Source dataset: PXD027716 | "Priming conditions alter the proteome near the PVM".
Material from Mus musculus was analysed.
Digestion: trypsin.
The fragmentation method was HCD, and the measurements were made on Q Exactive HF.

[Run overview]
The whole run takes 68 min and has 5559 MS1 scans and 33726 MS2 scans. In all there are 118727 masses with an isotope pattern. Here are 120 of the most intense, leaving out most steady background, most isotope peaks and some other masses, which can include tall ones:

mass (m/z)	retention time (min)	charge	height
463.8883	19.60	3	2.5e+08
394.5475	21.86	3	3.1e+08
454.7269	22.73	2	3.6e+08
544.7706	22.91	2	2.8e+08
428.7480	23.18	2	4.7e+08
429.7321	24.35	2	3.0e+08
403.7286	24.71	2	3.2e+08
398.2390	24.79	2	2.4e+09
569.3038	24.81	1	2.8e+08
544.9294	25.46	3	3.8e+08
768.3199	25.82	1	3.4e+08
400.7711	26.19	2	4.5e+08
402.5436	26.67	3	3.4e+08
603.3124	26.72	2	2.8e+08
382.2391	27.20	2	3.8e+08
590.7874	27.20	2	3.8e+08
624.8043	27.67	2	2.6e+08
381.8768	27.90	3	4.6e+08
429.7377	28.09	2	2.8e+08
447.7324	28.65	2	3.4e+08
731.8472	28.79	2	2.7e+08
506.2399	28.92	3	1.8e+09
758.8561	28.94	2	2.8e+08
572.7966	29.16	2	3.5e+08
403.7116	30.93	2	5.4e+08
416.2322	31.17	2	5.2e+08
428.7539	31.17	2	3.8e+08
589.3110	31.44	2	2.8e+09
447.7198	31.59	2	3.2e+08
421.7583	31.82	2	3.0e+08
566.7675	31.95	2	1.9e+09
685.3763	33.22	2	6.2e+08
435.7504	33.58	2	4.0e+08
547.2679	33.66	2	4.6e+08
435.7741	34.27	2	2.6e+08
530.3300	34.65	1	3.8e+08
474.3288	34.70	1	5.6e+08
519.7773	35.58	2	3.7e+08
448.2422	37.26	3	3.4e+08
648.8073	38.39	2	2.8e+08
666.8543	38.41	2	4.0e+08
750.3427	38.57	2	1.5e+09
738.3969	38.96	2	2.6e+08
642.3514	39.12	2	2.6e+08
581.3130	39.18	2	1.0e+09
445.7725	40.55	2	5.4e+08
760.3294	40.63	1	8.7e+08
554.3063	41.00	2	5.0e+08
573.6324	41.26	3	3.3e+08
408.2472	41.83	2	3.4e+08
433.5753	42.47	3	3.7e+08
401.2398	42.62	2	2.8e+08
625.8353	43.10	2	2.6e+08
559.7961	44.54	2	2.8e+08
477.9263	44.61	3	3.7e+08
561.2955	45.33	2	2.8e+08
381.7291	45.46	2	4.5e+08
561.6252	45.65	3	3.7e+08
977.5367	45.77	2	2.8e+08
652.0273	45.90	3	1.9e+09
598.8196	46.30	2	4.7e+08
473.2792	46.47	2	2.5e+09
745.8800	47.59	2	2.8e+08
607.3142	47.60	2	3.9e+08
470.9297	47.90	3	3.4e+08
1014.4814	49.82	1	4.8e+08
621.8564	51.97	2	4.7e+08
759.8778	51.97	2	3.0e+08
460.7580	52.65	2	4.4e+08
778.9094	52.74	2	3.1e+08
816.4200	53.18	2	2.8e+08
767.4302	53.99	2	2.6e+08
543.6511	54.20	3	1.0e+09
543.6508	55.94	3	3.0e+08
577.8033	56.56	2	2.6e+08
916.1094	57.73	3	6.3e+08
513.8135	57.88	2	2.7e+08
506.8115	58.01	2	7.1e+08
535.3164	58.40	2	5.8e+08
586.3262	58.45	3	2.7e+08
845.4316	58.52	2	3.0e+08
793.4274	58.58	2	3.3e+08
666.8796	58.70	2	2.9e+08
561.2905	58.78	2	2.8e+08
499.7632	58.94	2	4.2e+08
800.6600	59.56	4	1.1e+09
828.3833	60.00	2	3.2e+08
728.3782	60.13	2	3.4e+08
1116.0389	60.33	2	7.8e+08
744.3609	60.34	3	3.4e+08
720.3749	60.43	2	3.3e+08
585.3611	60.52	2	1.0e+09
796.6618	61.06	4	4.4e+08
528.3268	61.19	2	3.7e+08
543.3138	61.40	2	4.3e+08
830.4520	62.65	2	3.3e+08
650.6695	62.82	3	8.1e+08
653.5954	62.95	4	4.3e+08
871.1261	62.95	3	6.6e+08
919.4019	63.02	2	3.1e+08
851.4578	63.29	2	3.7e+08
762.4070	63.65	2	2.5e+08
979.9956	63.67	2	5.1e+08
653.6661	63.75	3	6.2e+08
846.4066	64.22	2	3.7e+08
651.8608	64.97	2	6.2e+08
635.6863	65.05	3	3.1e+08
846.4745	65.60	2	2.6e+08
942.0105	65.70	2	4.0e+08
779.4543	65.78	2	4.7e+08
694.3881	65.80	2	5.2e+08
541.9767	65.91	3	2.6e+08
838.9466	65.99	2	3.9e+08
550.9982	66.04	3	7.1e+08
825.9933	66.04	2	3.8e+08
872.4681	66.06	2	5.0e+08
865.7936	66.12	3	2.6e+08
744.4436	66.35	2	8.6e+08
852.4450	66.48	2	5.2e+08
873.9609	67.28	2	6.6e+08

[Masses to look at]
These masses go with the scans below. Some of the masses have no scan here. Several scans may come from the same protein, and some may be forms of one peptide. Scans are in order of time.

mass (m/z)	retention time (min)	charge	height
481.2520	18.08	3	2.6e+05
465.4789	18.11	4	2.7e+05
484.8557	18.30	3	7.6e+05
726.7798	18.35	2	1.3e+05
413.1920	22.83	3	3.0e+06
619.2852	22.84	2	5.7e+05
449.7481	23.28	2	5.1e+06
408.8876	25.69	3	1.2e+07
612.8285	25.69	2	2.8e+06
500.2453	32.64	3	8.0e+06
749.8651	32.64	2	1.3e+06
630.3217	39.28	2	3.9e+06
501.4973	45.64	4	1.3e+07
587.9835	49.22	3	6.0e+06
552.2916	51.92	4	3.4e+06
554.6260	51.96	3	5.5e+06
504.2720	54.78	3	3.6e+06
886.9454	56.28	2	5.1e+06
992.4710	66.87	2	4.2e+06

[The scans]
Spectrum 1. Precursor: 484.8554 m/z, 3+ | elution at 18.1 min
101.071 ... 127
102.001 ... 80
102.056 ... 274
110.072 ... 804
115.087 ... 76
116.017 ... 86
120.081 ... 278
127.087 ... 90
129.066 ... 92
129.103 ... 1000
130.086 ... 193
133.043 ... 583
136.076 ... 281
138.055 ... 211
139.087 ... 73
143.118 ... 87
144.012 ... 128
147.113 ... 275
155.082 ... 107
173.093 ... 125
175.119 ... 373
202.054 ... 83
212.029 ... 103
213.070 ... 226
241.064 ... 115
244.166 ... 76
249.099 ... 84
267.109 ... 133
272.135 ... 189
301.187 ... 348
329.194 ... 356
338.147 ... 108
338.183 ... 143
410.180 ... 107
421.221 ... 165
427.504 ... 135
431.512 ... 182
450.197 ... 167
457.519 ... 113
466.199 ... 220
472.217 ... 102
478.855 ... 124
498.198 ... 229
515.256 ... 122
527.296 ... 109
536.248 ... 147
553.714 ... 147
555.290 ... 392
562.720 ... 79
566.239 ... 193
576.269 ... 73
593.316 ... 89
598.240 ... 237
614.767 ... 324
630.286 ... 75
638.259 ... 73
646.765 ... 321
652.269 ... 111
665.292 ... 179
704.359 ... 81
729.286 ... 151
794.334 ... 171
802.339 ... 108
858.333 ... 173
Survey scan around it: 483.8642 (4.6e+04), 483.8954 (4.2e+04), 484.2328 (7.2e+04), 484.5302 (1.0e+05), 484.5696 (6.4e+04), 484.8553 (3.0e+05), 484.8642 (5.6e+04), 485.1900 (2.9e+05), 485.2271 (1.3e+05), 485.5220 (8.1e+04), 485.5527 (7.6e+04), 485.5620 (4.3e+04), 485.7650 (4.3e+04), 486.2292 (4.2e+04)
Possible identities:
#1 C(+57.02)PAEHEEDM(+15.99)YR [99%]
Peak identities:
ion	m/z
imm(H)	110.072
a1	133.043
y1	175.119
y10-CH4SO(2+)	614.767
y10(2+)	646.765
imm(Y)	136.076
imm(E)	102.056
y9(2+)	598.240
y7(2+)	498.198
y7-CH4SO(2+)	466.199
y9-CH4SO(2+)	566.239
y10(3+)	431.512
y5-CH4SO	665.292
y6	858.333
y6-CH4SO	794.334
y3-CH4SO	421.221
y5	729.286
y4-CH4SO	536.248
y8-H2O(2+)	553.714
y2	338.183
p-H2O(3+)	478.855
internal AEH	338.147
y8(2+)	562.720
y10-NH3(2+)	638.259

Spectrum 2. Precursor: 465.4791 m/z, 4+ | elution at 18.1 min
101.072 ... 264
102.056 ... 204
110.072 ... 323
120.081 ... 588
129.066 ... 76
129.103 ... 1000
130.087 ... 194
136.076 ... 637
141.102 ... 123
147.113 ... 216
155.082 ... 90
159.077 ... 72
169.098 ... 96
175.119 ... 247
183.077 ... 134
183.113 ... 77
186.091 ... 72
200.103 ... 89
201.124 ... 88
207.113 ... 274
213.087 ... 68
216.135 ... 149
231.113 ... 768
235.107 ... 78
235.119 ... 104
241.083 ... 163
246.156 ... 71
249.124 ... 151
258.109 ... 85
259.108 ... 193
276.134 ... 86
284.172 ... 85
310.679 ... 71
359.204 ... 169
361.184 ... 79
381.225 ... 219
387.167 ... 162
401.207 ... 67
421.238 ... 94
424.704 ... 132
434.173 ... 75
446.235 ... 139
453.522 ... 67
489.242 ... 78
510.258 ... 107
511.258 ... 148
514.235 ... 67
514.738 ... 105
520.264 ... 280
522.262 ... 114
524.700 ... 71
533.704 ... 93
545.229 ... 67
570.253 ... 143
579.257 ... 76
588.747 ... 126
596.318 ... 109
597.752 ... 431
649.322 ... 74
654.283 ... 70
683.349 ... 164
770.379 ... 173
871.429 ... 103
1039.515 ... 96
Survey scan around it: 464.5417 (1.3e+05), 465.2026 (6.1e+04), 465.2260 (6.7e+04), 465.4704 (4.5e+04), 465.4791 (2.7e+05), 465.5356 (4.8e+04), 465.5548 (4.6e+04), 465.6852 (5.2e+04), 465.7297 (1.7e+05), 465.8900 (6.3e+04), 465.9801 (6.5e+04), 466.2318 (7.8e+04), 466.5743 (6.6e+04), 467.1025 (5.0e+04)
Possible identities:
#1 EFQEASKPATSSNTPHK [99%]
Peak identities:
ion	m/z
y1-H2O	129.103
imm(F)	120.081
imm(H)	110.072
y10(2+)	520.264
imm(Q)	101.072
y3	381.225
y1	147.113
a1	102.056
y1-NH3	130.087
b2-H2O	259.108
y7	770.379
y6	683.349
b3-H2O	387.167
a2	249.124
y10-H2O(2+)	511.258
y5	596.318
y8	871.429
y10	1039.515
y2	284.172

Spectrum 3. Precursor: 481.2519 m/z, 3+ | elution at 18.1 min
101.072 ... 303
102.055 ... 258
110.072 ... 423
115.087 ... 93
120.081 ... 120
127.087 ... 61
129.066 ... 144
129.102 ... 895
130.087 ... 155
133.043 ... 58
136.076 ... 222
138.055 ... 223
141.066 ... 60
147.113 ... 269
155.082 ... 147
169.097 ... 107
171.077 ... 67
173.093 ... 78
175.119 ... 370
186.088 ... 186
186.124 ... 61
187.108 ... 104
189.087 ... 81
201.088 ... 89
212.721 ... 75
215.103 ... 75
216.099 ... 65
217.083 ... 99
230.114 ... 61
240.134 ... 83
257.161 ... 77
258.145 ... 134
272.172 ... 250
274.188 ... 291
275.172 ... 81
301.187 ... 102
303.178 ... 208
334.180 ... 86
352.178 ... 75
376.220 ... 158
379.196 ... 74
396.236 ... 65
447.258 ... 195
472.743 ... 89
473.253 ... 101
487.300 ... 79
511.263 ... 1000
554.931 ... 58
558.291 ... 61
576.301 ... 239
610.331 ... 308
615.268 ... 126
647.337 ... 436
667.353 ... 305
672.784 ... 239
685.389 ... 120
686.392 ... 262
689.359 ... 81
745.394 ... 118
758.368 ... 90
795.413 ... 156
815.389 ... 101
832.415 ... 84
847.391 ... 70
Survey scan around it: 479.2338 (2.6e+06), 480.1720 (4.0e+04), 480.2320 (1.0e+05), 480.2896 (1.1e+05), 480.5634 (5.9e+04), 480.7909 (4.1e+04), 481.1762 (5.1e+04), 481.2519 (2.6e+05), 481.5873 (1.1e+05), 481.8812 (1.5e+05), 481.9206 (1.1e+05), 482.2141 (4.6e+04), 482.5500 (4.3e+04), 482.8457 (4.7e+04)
Possible identities:
#1 RPAADVGQAEATQK [99%]
Peak identities:
ion	m/z
b5	511.263
y1-H2O	129.102
y6	647.337
b6	610.331
b7	667.353
imm(Q)	101.072
y1	147.113
imm(E)	102.055
y5	576.301
y4	447.258
y3	376.220
b8	795.413
y1-NH3	130.087
y2-NH3	258.145
y8-NH3	815.389
y7-NH3	758.368
b7(2+)	334.180
y8	832.415
internal PAA	240.134
y2	275.172
y2-H2O	257.161
y7-H2O(2+)	379.196
b4	396.236
y5-H2O	558.291

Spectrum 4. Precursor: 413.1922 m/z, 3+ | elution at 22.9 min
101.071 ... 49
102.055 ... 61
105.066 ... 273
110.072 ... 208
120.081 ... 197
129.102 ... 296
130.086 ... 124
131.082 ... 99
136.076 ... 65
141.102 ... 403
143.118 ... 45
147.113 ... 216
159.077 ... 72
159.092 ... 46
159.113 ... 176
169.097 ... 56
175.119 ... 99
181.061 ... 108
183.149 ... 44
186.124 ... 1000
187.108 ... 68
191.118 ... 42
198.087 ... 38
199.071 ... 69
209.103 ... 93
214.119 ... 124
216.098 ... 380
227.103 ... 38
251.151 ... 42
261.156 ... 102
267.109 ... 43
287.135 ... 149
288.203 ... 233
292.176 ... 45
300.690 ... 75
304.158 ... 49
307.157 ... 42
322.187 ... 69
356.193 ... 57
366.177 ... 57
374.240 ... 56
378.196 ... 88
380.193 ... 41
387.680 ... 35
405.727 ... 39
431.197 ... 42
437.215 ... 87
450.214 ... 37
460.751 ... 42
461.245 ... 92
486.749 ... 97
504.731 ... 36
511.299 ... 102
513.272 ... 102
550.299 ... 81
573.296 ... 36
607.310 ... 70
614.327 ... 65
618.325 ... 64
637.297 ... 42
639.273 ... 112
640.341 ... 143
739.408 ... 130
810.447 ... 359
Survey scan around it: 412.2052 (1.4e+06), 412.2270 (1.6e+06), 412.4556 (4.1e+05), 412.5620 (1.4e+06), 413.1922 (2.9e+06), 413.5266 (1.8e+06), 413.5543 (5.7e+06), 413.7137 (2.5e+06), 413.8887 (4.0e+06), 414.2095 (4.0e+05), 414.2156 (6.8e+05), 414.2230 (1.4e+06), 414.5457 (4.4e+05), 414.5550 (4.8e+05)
Possible identities:
#1 ASAFSHSM(+15.99)DLR [90%]
Peak identities:
ion	m/z
y2	288.203
imm(H)	110.072
imm(F)	120.081
y1	175.119
a2	131.082
b2	159.077
y5	637.297
y7(2+)	431.197
y8(2+)	504.731
y5-CH4SO	573.296
y6(2+)	387.680

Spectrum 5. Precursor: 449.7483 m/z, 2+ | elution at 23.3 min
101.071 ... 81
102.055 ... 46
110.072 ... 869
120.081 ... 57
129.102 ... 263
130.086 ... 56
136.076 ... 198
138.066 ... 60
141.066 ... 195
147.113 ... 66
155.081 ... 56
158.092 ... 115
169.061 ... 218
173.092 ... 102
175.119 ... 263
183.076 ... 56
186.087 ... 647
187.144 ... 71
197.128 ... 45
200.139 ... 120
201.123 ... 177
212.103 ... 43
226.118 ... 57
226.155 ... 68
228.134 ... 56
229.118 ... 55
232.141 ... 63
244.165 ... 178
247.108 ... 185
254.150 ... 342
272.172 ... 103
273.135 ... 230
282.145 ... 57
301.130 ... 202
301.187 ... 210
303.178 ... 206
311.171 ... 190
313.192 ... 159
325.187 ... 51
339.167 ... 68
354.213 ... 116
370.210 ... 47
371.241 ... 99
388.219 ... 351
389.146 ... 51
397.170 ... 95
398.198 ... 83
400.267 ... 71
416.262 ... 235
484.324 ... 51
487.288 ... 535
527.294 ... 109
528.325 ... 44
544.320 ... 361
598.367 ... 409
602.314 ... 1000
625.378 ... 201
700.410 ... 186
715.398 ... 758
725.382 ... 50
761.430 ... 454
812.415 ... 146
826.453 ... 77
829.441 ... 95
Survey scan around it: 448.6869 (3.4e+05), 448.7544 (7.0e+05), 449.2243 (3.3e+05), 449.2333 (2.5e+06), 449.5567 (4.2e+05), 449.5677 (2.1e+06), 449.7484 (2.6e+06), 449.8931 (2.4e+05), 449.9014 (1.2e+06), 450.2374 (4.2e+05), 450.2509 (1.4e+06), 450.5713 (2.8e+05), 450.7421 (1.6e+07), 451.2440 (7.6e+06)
Possible identities:
#1 HYNIPVR [99%]
Peak identities:
ion	m/z
imm(H)	110.072
y6	761.430
y5	598.367
y1	175.119
a2	273.135
b2	301.130
imm(Y)	136.076
y3-NH3	354.213
y1-NH3	158.092
y3	371.241
internal NIP	325.187
y4	484.324
Another precursor seems to contribute: ANIDVSGPK [z=2] - y1 147.113, b2 186.087, y2 244.165, y3 301.187, y4 388.219, y5 487.288, y6 602.314, y7 715.398, y8 829.441

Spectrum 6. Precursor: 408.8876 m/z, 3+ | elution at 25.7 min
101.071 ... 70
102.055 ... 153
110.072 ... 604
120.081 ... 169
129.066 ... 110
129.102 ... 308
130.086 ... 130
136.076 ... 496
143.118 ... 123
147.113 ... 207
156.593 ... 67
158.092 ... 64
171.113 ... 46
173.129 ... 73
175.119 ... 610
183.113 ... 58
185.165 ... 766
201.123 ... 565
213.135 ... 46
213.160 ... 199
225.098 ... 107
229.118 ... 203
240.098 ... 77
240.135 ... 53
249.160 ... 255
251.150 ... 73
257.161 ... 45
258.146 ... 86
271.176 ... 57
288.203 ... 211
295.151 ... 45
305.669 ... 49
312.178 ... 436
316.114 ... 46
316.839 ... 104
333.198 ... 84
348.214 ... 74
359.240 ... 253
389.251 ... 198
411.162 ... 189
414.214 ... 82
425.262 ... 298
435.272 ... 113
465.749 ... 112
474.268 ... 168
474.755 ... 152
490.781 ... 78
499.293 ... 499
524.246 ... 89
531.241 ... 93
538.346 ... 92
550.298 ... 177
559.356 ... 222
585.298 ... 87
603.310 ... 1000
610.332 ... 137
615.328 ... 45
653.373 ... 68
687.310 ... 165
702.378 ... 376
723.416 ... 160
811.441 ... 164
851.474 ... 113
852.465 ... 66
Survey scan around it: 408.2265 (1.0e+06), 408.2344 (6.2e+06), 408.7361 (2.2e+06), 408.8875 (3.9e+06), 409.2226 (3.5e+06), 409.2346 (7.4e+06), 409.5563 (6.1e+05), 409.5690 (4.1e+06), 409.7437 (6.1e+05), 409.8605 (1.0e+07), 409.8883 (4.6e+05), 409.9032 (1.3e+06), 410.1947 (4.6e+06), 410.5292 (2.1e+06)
Possible identities:
#1 YIHSADIIHR [99%]
Peak identities:
ion	m/z
y1	175.119
imm(H)	110.072
imm(Y)	136.076
y2	312.178
y3	425.262
a2	249.160
internal HSAD	411.162
b6	687.310
y7	811.441
y8(2+)	474.755
y8-H2O(2+)	465.749
y8(3+)	316.839
y4	538.346
b3	414.214
y5	653.373
y2(2+)	156.593
y1-NH3	158.092
y3(2+)	213.135
y2-NH3	295.151

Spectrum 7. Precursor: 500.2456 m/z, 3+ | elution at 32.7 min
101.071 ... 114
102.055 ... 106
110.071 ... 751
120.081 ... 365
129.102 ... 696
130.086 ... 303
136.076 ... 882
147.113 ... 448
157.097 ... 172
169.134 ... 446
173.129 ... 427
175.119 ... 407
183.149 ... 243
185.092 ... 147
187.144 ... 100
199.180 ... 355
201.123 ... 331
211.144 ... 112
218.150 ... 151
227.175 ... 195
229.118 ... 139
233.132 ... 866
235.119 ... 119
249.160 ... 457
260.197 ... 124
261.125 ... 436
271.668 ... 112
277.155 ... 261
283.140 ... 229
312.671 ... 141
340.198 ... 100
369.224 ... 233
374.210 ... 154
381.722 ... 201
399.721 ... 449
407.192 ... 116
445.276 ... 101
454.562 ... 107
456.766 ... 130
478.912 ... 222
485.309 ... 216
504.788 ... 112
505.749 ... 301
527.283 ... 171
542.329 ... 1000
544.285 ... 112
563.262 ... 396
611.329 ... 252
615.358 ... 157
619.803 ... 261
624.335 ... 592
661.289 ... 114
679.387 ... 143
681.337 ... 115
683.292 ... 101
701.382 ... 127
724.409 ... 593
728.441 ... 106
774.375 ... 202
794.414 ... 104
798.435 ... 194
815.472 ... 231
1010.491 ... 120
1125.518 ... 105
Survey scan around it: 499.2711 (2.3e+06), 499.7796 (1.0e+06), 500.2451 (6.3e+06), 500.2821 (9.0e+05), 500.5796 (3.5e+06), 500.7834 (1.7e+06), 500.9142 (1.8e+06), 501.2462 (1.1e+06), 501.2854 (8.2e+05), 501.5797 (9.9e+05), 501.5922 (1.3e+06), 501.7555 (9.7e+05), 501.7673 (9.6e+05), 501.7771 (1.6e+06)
Possible identities:
#1 M(+15.99)LLDSEDHPGQLK [99%]
Peak identities:
ion	m/z
y5	542.329
a2	233.132
imm(H)	110.071
y1-H2O	129.102
y1	147.113
b2	261.125
y10(2+)	563.262
y1-NH3	130.086
y9(2+)	505.749
y11(2+)	619.803
internal PGQ	283.140
p-CH4SO(3+)	478.912
b3	374.210
y6	679.387
y2	260.197
y9	1010.491
imm(Q)	101.071
y5(2+)	271.668
imm(E)	102.055
y10	1125.518
y7	794.414
y4	445.276
y6(2+)	340.198

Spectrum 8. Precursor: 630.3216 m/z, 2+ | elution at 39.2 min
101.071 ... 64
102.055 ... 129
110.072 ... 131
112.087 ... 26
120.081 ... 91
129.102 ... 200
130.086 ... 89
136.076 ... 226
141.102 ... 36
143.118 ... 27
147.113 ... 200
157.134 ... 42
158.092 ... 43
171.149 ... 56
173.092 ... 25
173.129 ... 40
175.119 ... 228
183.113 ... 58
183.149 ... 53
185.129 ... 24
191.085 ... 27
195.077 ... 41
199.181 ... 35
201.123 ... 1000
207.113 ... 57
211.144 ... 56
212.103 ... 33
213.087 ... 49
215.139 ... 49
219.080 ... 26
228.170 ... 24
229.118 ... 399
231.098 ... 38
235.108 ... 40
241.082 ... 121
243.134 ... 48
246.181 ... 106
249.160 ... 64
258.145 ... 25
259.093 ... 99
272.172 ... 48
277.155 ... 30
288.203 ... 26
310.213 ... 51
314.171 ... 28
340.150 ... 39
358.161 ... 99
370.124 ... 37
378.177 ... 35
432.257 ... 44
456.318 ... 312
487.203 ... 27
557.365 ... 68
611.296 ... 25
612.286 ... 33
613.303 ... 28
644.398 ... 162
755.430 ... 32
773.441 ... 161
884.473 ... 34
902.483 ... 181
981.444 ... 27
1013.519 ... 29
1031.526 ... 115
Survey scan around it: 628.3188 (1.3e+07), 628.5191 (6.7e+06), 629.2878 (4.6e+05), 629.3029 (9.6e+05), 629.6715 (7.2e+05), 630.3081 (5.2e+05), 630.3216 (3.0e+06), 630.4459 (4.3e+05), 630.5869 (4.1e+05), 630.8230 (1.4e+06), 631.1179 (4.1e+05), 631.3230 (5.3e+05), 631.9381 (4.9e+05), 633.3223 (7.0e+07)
Possible identities:
#1 DLEEESTPIVK [99%]
Peak identities:
ion	m/z
a2	201.123
b2	229.118
y4	456.318
y1-H2O	129.102
y1	147.113
y8	902.483
y6	644.398
y7	773.441
imm(E)	102.055
internal EE-H2O	241.082
y9	1031.526
y2	246.181
internal EE	259.093
b3	358.161
y1-NH3	130.086
y5	557.365
internal PI	211.144
internal PI-CO	183.149
internal PIV	310.213
internal LE-CO	215.139
internal LE	243.134
b3-H2O	340.150
internal EE-CO	231.098
y8-H2O	884.473
y7-H2O	755.430
y9-H2O	1013.519
b4	487.203
y2-H2O	228.170

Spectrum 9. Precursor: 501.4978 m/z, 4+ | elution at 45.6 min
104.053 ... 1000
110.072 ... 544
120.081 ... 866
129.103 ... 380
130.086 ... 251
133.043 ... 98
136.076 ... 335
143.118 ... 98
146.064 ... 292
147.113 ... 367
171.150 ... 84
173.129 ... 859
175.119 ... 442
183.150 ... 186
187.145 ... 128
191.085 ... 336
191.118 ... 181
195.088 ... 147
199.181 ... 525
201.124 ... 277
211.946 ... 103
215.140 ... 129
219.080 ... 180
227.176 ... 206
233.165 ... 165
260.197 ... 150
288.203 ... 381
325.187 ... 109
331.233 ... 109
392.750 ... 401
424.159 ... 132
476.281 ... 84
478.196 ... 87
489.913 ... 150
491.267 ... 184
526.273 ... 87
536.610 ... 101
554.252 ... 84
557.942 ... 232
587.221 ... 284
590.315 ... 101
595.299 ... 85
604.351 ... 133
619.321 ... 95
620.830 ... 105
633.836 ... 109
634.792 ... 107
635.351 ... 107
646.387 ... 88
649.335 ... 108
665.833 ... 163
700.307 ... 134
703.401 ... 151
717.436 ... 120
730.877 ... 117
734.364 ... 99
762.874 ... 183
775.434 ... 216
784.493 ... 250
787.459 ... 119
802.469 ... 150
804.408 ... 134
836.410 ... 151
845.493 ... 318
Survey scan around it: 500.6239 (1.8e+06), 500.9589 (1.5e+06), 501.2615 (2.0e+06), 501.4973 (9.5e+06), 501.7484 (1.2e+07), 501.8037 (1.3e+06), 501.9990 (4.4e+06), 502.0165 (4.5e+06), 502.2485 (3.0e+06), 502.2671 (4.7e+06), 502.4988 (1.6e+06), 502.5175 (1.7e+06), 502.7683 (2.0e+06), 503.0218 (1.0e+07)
Possible identities:
#1 MSIFGHSM(+15.99)GGHGALIC(+57.02)ALK [99%]
Peak identities:
ion	m/z
imm(M)	104.053
imm(F)	120.081
internal SI-CO	173.129
imm(H)	110.072
internal LI-CO	199.181
y1-H2O	129.103
y1	147.113
a2	191.085
y8	845.493
internal SI	201.124
y1-NH3	130.086
y16(3+)	557.942
internal LI	227.176
y4	491.267
y15(2+)	762.874
b2	219.080
y13(2+)	665.833
y16(2+)	836.410
y14(3+)	489.913
y2	260.197
internal GH	195.088
y16-CH4SO(2+)	804.408
y5	604.351
y6	717.436
y15-CH4SO(2+)	730.877
y13-CH4SO(2+)	633.836
y3	331.233
y14(2+)	734.364
imm(C(cam))	133.043

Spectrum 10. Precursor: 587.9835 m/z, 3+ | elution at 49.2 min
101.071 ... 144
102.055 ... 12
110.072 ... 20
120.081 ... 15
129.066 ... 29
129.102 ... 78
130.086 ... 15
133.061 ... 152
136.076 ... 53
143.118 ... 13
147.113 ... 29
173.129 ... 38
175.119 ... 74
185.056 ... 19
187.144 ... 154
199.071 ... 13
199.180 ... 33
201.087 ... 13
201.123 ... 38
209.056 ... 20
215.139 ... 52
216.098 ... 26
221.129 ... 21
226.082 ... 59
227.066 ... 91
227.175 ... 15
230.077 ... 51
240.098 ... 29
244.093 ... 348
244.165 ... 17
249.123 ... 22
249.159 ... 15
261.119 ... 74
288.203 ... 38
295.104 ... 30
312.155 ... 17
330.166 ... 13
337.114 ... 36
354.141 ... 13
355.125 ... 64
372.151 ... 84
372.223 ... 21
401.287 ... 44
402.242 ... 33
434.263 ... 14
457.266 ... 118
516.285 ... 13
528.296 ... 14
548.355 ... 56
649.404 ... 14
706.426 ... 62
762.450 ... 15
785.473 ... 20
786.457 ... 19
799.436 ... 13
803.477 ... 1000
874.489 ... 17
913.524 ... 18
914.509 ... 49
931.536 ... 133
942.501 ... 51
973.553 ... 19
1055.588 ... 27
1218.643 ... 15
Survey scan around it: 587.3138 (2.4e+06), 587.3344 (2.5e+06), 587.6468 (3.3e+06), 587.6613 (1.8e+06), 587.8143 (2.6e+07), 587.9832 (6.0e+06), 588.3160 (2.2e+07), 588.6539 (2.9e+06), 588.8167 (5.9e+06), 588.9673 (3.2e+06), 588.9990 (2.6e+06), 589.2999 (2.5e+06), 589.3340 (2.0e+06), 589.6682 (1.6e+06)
Possible identities:
#1 TLESLYLGSNHISSIK [90%]
Peak identities:
ion	m/z
a2	187.144
y1-H2O	129.102
imm(Y)	136.076
b2	215.139
y9	942.501
y1	147.113
y10	1055.588
imm(H)	110.072
y1-NH3	130.086
y11	1218.643
y10(2+)	528.296
y4	434.263
imm(E)	102.055
Another precursor seems to contribute: DQQPGTFLLR [z=2] - y1 175.119, b2 244.093, y2 288.203, b3 372.151, y3 401.287, y4 548.355, y5 649.404, y6 706.426, y7 803.477, y8 931.536

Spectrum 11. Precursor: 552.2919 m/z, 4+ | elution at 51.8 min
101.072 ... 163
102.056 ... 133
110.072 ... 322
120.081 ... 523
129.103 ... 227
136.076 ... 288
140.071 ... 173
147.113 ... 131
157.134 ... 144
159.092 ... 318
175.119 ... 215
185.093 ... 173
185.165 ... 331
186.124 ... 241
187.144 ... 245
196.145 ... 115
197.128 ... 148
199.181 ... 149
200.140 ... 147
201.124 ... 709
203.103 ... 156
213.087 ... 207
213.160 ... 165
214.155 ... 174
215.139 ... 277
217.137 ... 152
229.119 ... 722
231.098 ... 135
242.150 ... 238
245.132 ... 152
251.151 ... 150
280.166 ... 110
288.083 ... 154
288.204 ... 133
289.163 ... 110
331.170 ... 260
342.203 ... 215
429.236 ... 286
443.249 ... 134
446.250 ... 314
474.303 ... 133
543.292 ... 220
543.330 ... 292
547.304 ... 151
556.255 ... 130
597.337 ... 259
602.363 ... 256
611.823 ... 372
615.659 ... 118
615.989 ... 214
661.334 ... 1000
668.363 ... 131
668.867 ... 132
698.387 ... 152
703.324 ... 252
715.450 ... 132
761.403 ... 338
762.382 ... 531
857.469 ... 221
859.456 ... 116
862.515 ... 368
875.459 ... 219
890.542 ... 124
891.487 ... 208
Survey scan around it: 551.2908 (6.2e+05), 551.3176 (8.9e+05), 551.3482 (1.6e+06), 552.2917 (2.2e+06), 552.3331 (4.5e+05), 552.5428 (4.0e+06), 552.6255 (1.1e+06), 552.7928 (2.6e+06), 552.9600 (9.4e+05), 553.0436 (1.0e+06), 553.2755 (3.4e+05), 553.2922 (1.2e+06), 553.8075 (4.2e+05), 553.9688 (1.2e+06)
Possible identities:
#1 ETLQNVWIHLDGPGVM(+15.99)RPK [90%]
Peak identities:
ion	m/z
y11(2+)	611.823
y13(2+)	761.403
imm(H)	110.072
imm(W)	159.092
y8(2+)	429.236
y1-H2O	129.103
y8	857.469
y10(2+)	543.292
b2-H2O	213.087
imm(Q)	101.072
a2	203.103
y4	547.304
b2	231.098
a1	102.056
y12(2+) iso1	668.867
y12(2+)	668.363
y1	147.113
y15-NH3(2+)	859.456
Another precursor seems to contribute: QIFIQSVIR [z=2] - y1 175.119, b2 242.150, y2 288.204, y4 474.303, y5 602.363, y6 715.450, y7 862.515

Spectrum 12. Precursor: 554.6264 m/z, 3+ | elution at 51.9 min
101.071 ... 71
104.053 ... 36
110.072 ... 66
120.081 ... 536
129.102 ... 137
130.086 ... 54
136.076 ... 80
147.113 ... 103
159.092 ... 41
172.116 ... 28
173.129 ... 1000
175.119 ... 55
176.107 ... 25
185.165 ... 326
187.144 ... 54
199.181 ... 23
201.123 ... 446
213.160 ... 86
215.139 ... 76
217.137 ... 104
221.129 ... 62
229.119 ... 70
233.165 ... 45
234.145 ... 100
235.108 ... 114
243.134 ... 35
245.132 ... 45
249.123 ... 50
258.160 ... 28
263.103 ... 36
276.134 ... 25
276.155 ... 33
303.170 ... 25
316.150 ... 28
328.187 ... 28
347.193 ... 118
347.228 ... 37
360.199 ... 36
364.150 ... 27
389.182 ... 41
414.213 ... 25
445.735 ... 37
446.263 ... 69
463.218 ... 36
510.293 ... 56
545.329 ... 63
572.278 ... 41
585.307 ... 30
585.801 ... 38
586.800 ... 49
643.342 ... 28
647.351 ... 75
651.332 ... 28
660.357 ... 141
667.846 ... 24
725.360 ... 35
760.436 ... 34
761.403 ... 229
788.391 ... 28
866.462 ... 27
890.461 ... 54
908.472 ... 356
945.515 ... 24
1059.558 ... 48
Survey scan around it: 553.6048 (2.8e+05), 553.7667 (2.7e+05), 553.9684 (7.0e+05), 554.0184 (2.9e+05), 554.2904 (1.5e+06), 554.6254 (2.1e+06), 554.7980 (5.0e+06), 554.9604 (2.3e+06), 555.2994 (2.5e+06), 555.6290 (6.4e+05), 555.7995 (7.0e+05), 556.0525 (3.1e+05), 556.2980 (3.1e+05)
Possible identities:
#1 VLDFQNNAIHYLSK [99%]
Peak identities:
ion	m/z
imm(F)	120.081
a2	185.165
y1-H2O	129.102
y1	147.113
y2	234.145
b2	213.160
imm(Y)	136.076
y5	647.351
imm(Q)	101.071
imm(H)	110.072
y4	510.293
y1-NH3	130.086
y9	1059.558
y10-NH3(2+)	585.801
y3	347.228
y12(2+)	725.360
y6	760.436
b5-H2O	585.307
b3	328.187
internal IHY	414.213
y8	945.515
y11(2+)	667.846
Another precursor seems to contribute: SLFTDVVAEK [z=2] - b2 201.123, y2 276.155, y3 347.193, y4 446.263, y5 545.329, y6 660.357, y7 761.403, y8 908.472

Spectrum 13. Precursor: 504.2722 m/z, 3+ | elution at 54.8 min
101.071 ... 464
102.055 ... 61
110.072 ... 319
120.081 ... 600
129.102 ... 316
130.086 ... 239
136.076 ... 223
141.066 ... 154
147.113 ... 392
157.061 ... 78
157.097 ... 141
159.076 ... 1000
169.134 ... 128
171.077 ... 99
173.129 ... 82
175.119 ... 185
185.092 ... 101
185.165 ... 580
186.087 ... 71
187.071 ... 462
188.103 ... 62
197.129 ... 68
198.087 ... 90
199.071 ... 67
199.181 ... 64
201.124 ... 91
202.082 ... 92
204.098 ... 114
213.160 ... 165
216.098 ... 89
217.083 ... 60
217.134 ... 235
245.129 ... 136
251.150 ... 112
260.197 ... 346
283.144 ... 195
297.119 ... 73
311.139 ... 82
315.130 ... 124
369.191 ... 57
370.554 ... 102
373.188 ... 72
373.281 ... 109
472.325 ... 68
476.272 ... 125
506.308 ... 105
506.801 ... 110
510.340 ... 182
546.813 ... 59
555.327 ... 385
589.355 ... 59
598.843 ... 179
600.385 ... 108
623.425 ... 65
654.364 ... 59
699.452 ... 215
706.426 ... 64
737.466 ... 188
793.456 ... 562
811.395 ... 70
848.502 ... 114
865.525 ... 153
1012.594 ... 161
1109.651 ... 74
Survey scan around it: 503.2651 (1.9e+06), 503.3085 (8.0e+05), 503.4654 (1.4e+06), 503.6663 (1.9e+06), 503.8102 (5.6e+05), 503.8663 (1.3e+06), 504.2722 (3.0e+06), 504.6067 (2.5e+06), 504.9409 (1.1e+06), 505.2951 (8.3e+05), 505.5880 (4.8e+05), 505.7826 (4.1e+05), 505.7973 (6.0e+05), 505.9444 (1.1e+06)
Possible identities:
#1 DAQSPFQNLHLLK [99%]
Peak identities:
ion	m/z
a2	159.076
imm(F)	120.081
imm(Q)	101.071
b2	187.071
y1	147.113
y9(2+)	555.327
y2	260.197
imm(H)	110.072
y1-H2O	129.102
y1-NH3	130.086
internal PF-CO	217.134
y6	737.466
y4	510.340
y10(2+)	598.843
y8	1012.594
y7	865.525
internal SP-CO	157.097
internal PF	245.129
b3	315.130
y7-NH3	848.502
internal LH	251.150
y8(2+)	506.801
y3	373.281
internal SP	185.092
internal QS-H2O	198.087
internal QS	216.098
y9	1109.651
b3-H2O	297.119
internal PFQ	373.188
y5	623.425
internal QS-CO	188.103
y9-NH3(2+)	546.813
y11-NH3(2+)	654.364

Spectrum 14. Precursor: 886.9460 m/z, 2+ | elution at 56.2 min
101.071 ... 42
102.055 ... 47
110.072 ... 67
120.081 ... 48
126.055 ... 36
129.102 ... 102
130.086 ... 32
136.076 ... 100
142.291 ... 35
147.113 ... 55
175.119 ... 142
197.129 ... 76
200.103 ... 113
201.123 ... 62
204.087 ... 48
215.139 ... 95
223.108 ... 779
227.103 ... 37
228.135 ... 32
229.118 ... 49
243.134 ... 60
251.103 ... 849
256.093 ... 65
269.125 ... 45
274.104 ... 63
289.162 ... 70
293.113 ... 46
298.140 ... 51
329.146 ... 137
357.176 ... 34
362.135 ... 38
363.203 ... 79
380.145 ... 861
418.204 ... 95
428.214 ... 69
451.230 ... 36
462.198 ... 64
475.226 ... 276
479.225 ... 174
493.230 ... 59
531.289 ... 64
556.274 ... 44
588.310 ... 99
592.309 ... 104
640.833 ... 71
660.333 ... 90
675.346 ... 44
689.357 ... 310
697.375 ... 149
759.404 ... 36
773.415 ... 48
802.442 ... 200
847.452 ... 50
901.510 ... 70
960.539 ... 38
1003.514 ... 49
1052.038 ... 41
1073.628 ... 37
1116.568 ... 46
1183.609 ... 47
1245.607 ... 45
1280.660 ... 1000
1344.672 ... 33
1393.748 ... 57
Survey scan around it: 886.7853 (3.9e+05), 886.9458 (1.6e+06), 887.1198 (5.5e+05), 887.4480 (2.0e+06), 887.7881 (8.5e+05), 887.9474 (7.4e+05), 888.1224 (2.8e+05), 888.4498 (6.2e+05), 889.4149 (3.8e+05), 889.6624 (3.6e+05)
Possible identities: no peptide assigned

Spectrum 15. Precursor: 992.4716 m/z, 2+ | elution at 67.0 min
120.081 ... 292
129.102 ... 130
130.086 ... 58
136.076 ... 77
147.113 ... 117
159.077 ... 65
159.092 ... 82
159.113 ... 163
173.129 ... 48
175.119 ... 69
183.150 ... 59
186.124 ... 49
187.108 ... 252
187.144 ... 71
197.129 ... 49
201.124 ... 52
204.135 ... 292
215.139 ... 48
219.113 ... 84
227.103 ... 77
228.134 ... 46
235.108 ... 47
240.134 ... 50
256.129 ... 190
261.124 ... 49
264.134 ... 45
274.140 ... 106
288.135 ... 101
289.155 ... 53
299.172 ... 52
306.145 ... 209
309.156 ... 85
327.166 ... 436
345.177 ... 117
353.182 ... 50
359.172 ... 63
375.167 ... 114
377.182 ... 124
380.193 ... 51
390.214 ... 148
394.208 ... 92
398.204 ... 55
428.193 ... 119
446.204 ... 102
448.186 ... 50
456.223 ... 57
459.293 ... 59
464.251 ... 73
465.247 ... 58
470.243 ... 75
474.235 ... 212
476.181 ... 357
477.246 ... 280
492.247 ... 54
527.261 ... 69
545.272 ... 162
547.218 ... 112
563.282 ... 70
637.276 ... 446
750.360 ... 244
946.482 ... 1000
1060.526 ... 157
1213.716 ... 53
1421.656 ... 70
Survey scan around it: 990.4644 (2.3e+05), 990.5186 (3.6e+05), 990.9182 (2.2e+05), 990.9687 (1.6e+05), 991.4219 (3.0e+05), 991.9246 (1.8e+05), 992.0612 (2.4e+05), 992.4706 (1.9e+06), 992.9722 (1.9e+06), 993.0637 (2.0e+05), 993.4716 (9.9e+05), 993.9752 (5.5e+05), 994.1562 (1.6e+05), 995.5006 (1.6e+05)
Possible identities:
#1 SVSAFAPIC(+47.98)NPVLC(+57.02)SWGK [85%]
Peak identities:
ion	m/z
y8	946.482
y5	637.276
b4-H2O	327.166
internal PIC(+47.98)N	476.181
y2	204.135
imm(F)	120.081
y4	477.246
b2	187.108
y6	750.360
b5-H2O	474.235
internal SAF	306.145
b3-H2O	256.129
a2	159.113
b6-H2O	545.272
y9	1060.526
y3	390.214
y1-H2O	129.102
internal SAFA	377.182
y1	147.113
b4	345.177
b3	274.140
internal SAF-H2O	288.135
internal AF	219.113
imm(W)	159.092
internal PVLC(+57.02)	470.243
a5	464.251
b6	563.282
y12	1421.656
internal SA	159.077
y1-NH3	130.086
b5	492.247
y2-H2O	186.124
internal PV	197.129

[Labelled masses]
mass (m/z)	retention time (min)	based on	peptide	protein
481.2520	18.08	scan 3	RPAADVGQAEATQK	Gpr35
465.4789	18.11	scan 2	EFQEASKPATSSNTPHK	Gpr35
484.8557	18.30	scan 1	C(+57.02)PAEHEEDM(+15.99)YR	Otulin
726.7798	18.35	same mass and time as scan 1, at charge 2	C(+57.02)PAEHEEDM(+15.99)YR	Otulin
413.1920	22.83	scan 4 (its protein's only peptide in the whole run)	ASAFSHSM(+15.99)DLR	Lipe (or a close relative) (rests on one peptide)
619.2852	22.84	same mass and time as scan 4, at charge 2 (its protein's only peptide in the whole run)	ASAFSHSM(+15.99)DLR	Lipe (or a close relative) (rests on one peptide)
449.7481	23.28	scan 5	HYNIPVR	Otulin
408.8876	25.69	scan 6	YIHSADIIHR	Mapk14
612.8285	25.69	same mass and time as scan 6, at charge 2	YIHSADIIHR	Mapk14
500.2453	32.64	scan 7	M(+15.99)LLDSEDHPGQLK	Pycr2
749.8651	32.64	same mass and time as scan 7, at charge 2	M(+15.99)LLDSEDHPGQLK	Pycr2
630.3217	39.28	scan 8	DLEEESTPIVK	Atp13a1
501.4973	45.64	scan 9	MSIFGHSM(+15.99)GGHGALIC(+57.02)ALK	Esd
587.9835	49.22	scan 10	TLESLYLGSNHISSIK	Cd180
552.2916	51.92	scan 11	ETLQNVWIHLDGPGVM(+15.99)RPK	F13a1
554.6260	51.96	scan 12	VLDFQNNAIHYLSK	Cd180
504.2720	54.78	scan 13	DAQSPFQNLHLLK	Cd180
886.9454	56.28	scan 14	unlabelled	-
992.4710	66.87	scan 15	SVSAFAPIC(+47.98)NPVLC(+57.02)SWGK	Esd

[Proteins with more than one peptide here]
- Scans 1 and 5: 2 peptides of Ubiquitin thioesterase otulin (Otulin, Q3UCV8). These scans cover residues 47-57 and 339-345 of its 352 residues.
- Scans 2 and 3: 2 peptides of G-protein coupled receptor 35 (Gpr35, Q9ES90). These scans cover residues 200-213 and 281-297 of its 307 residues.
- Scans 9 and 15: 2 peptides of S-formylglutathione hydrolase (Esd, Q9R0P3). These scans cover residues 143-161 and 168-185 of its 282 residues.
- Scans 10, 12 and 13: 3 peptides of CD180 antigen (Cd180, Q62192). These scans cover residues 150-165, 177-190 and 436-448 of its 661 residues.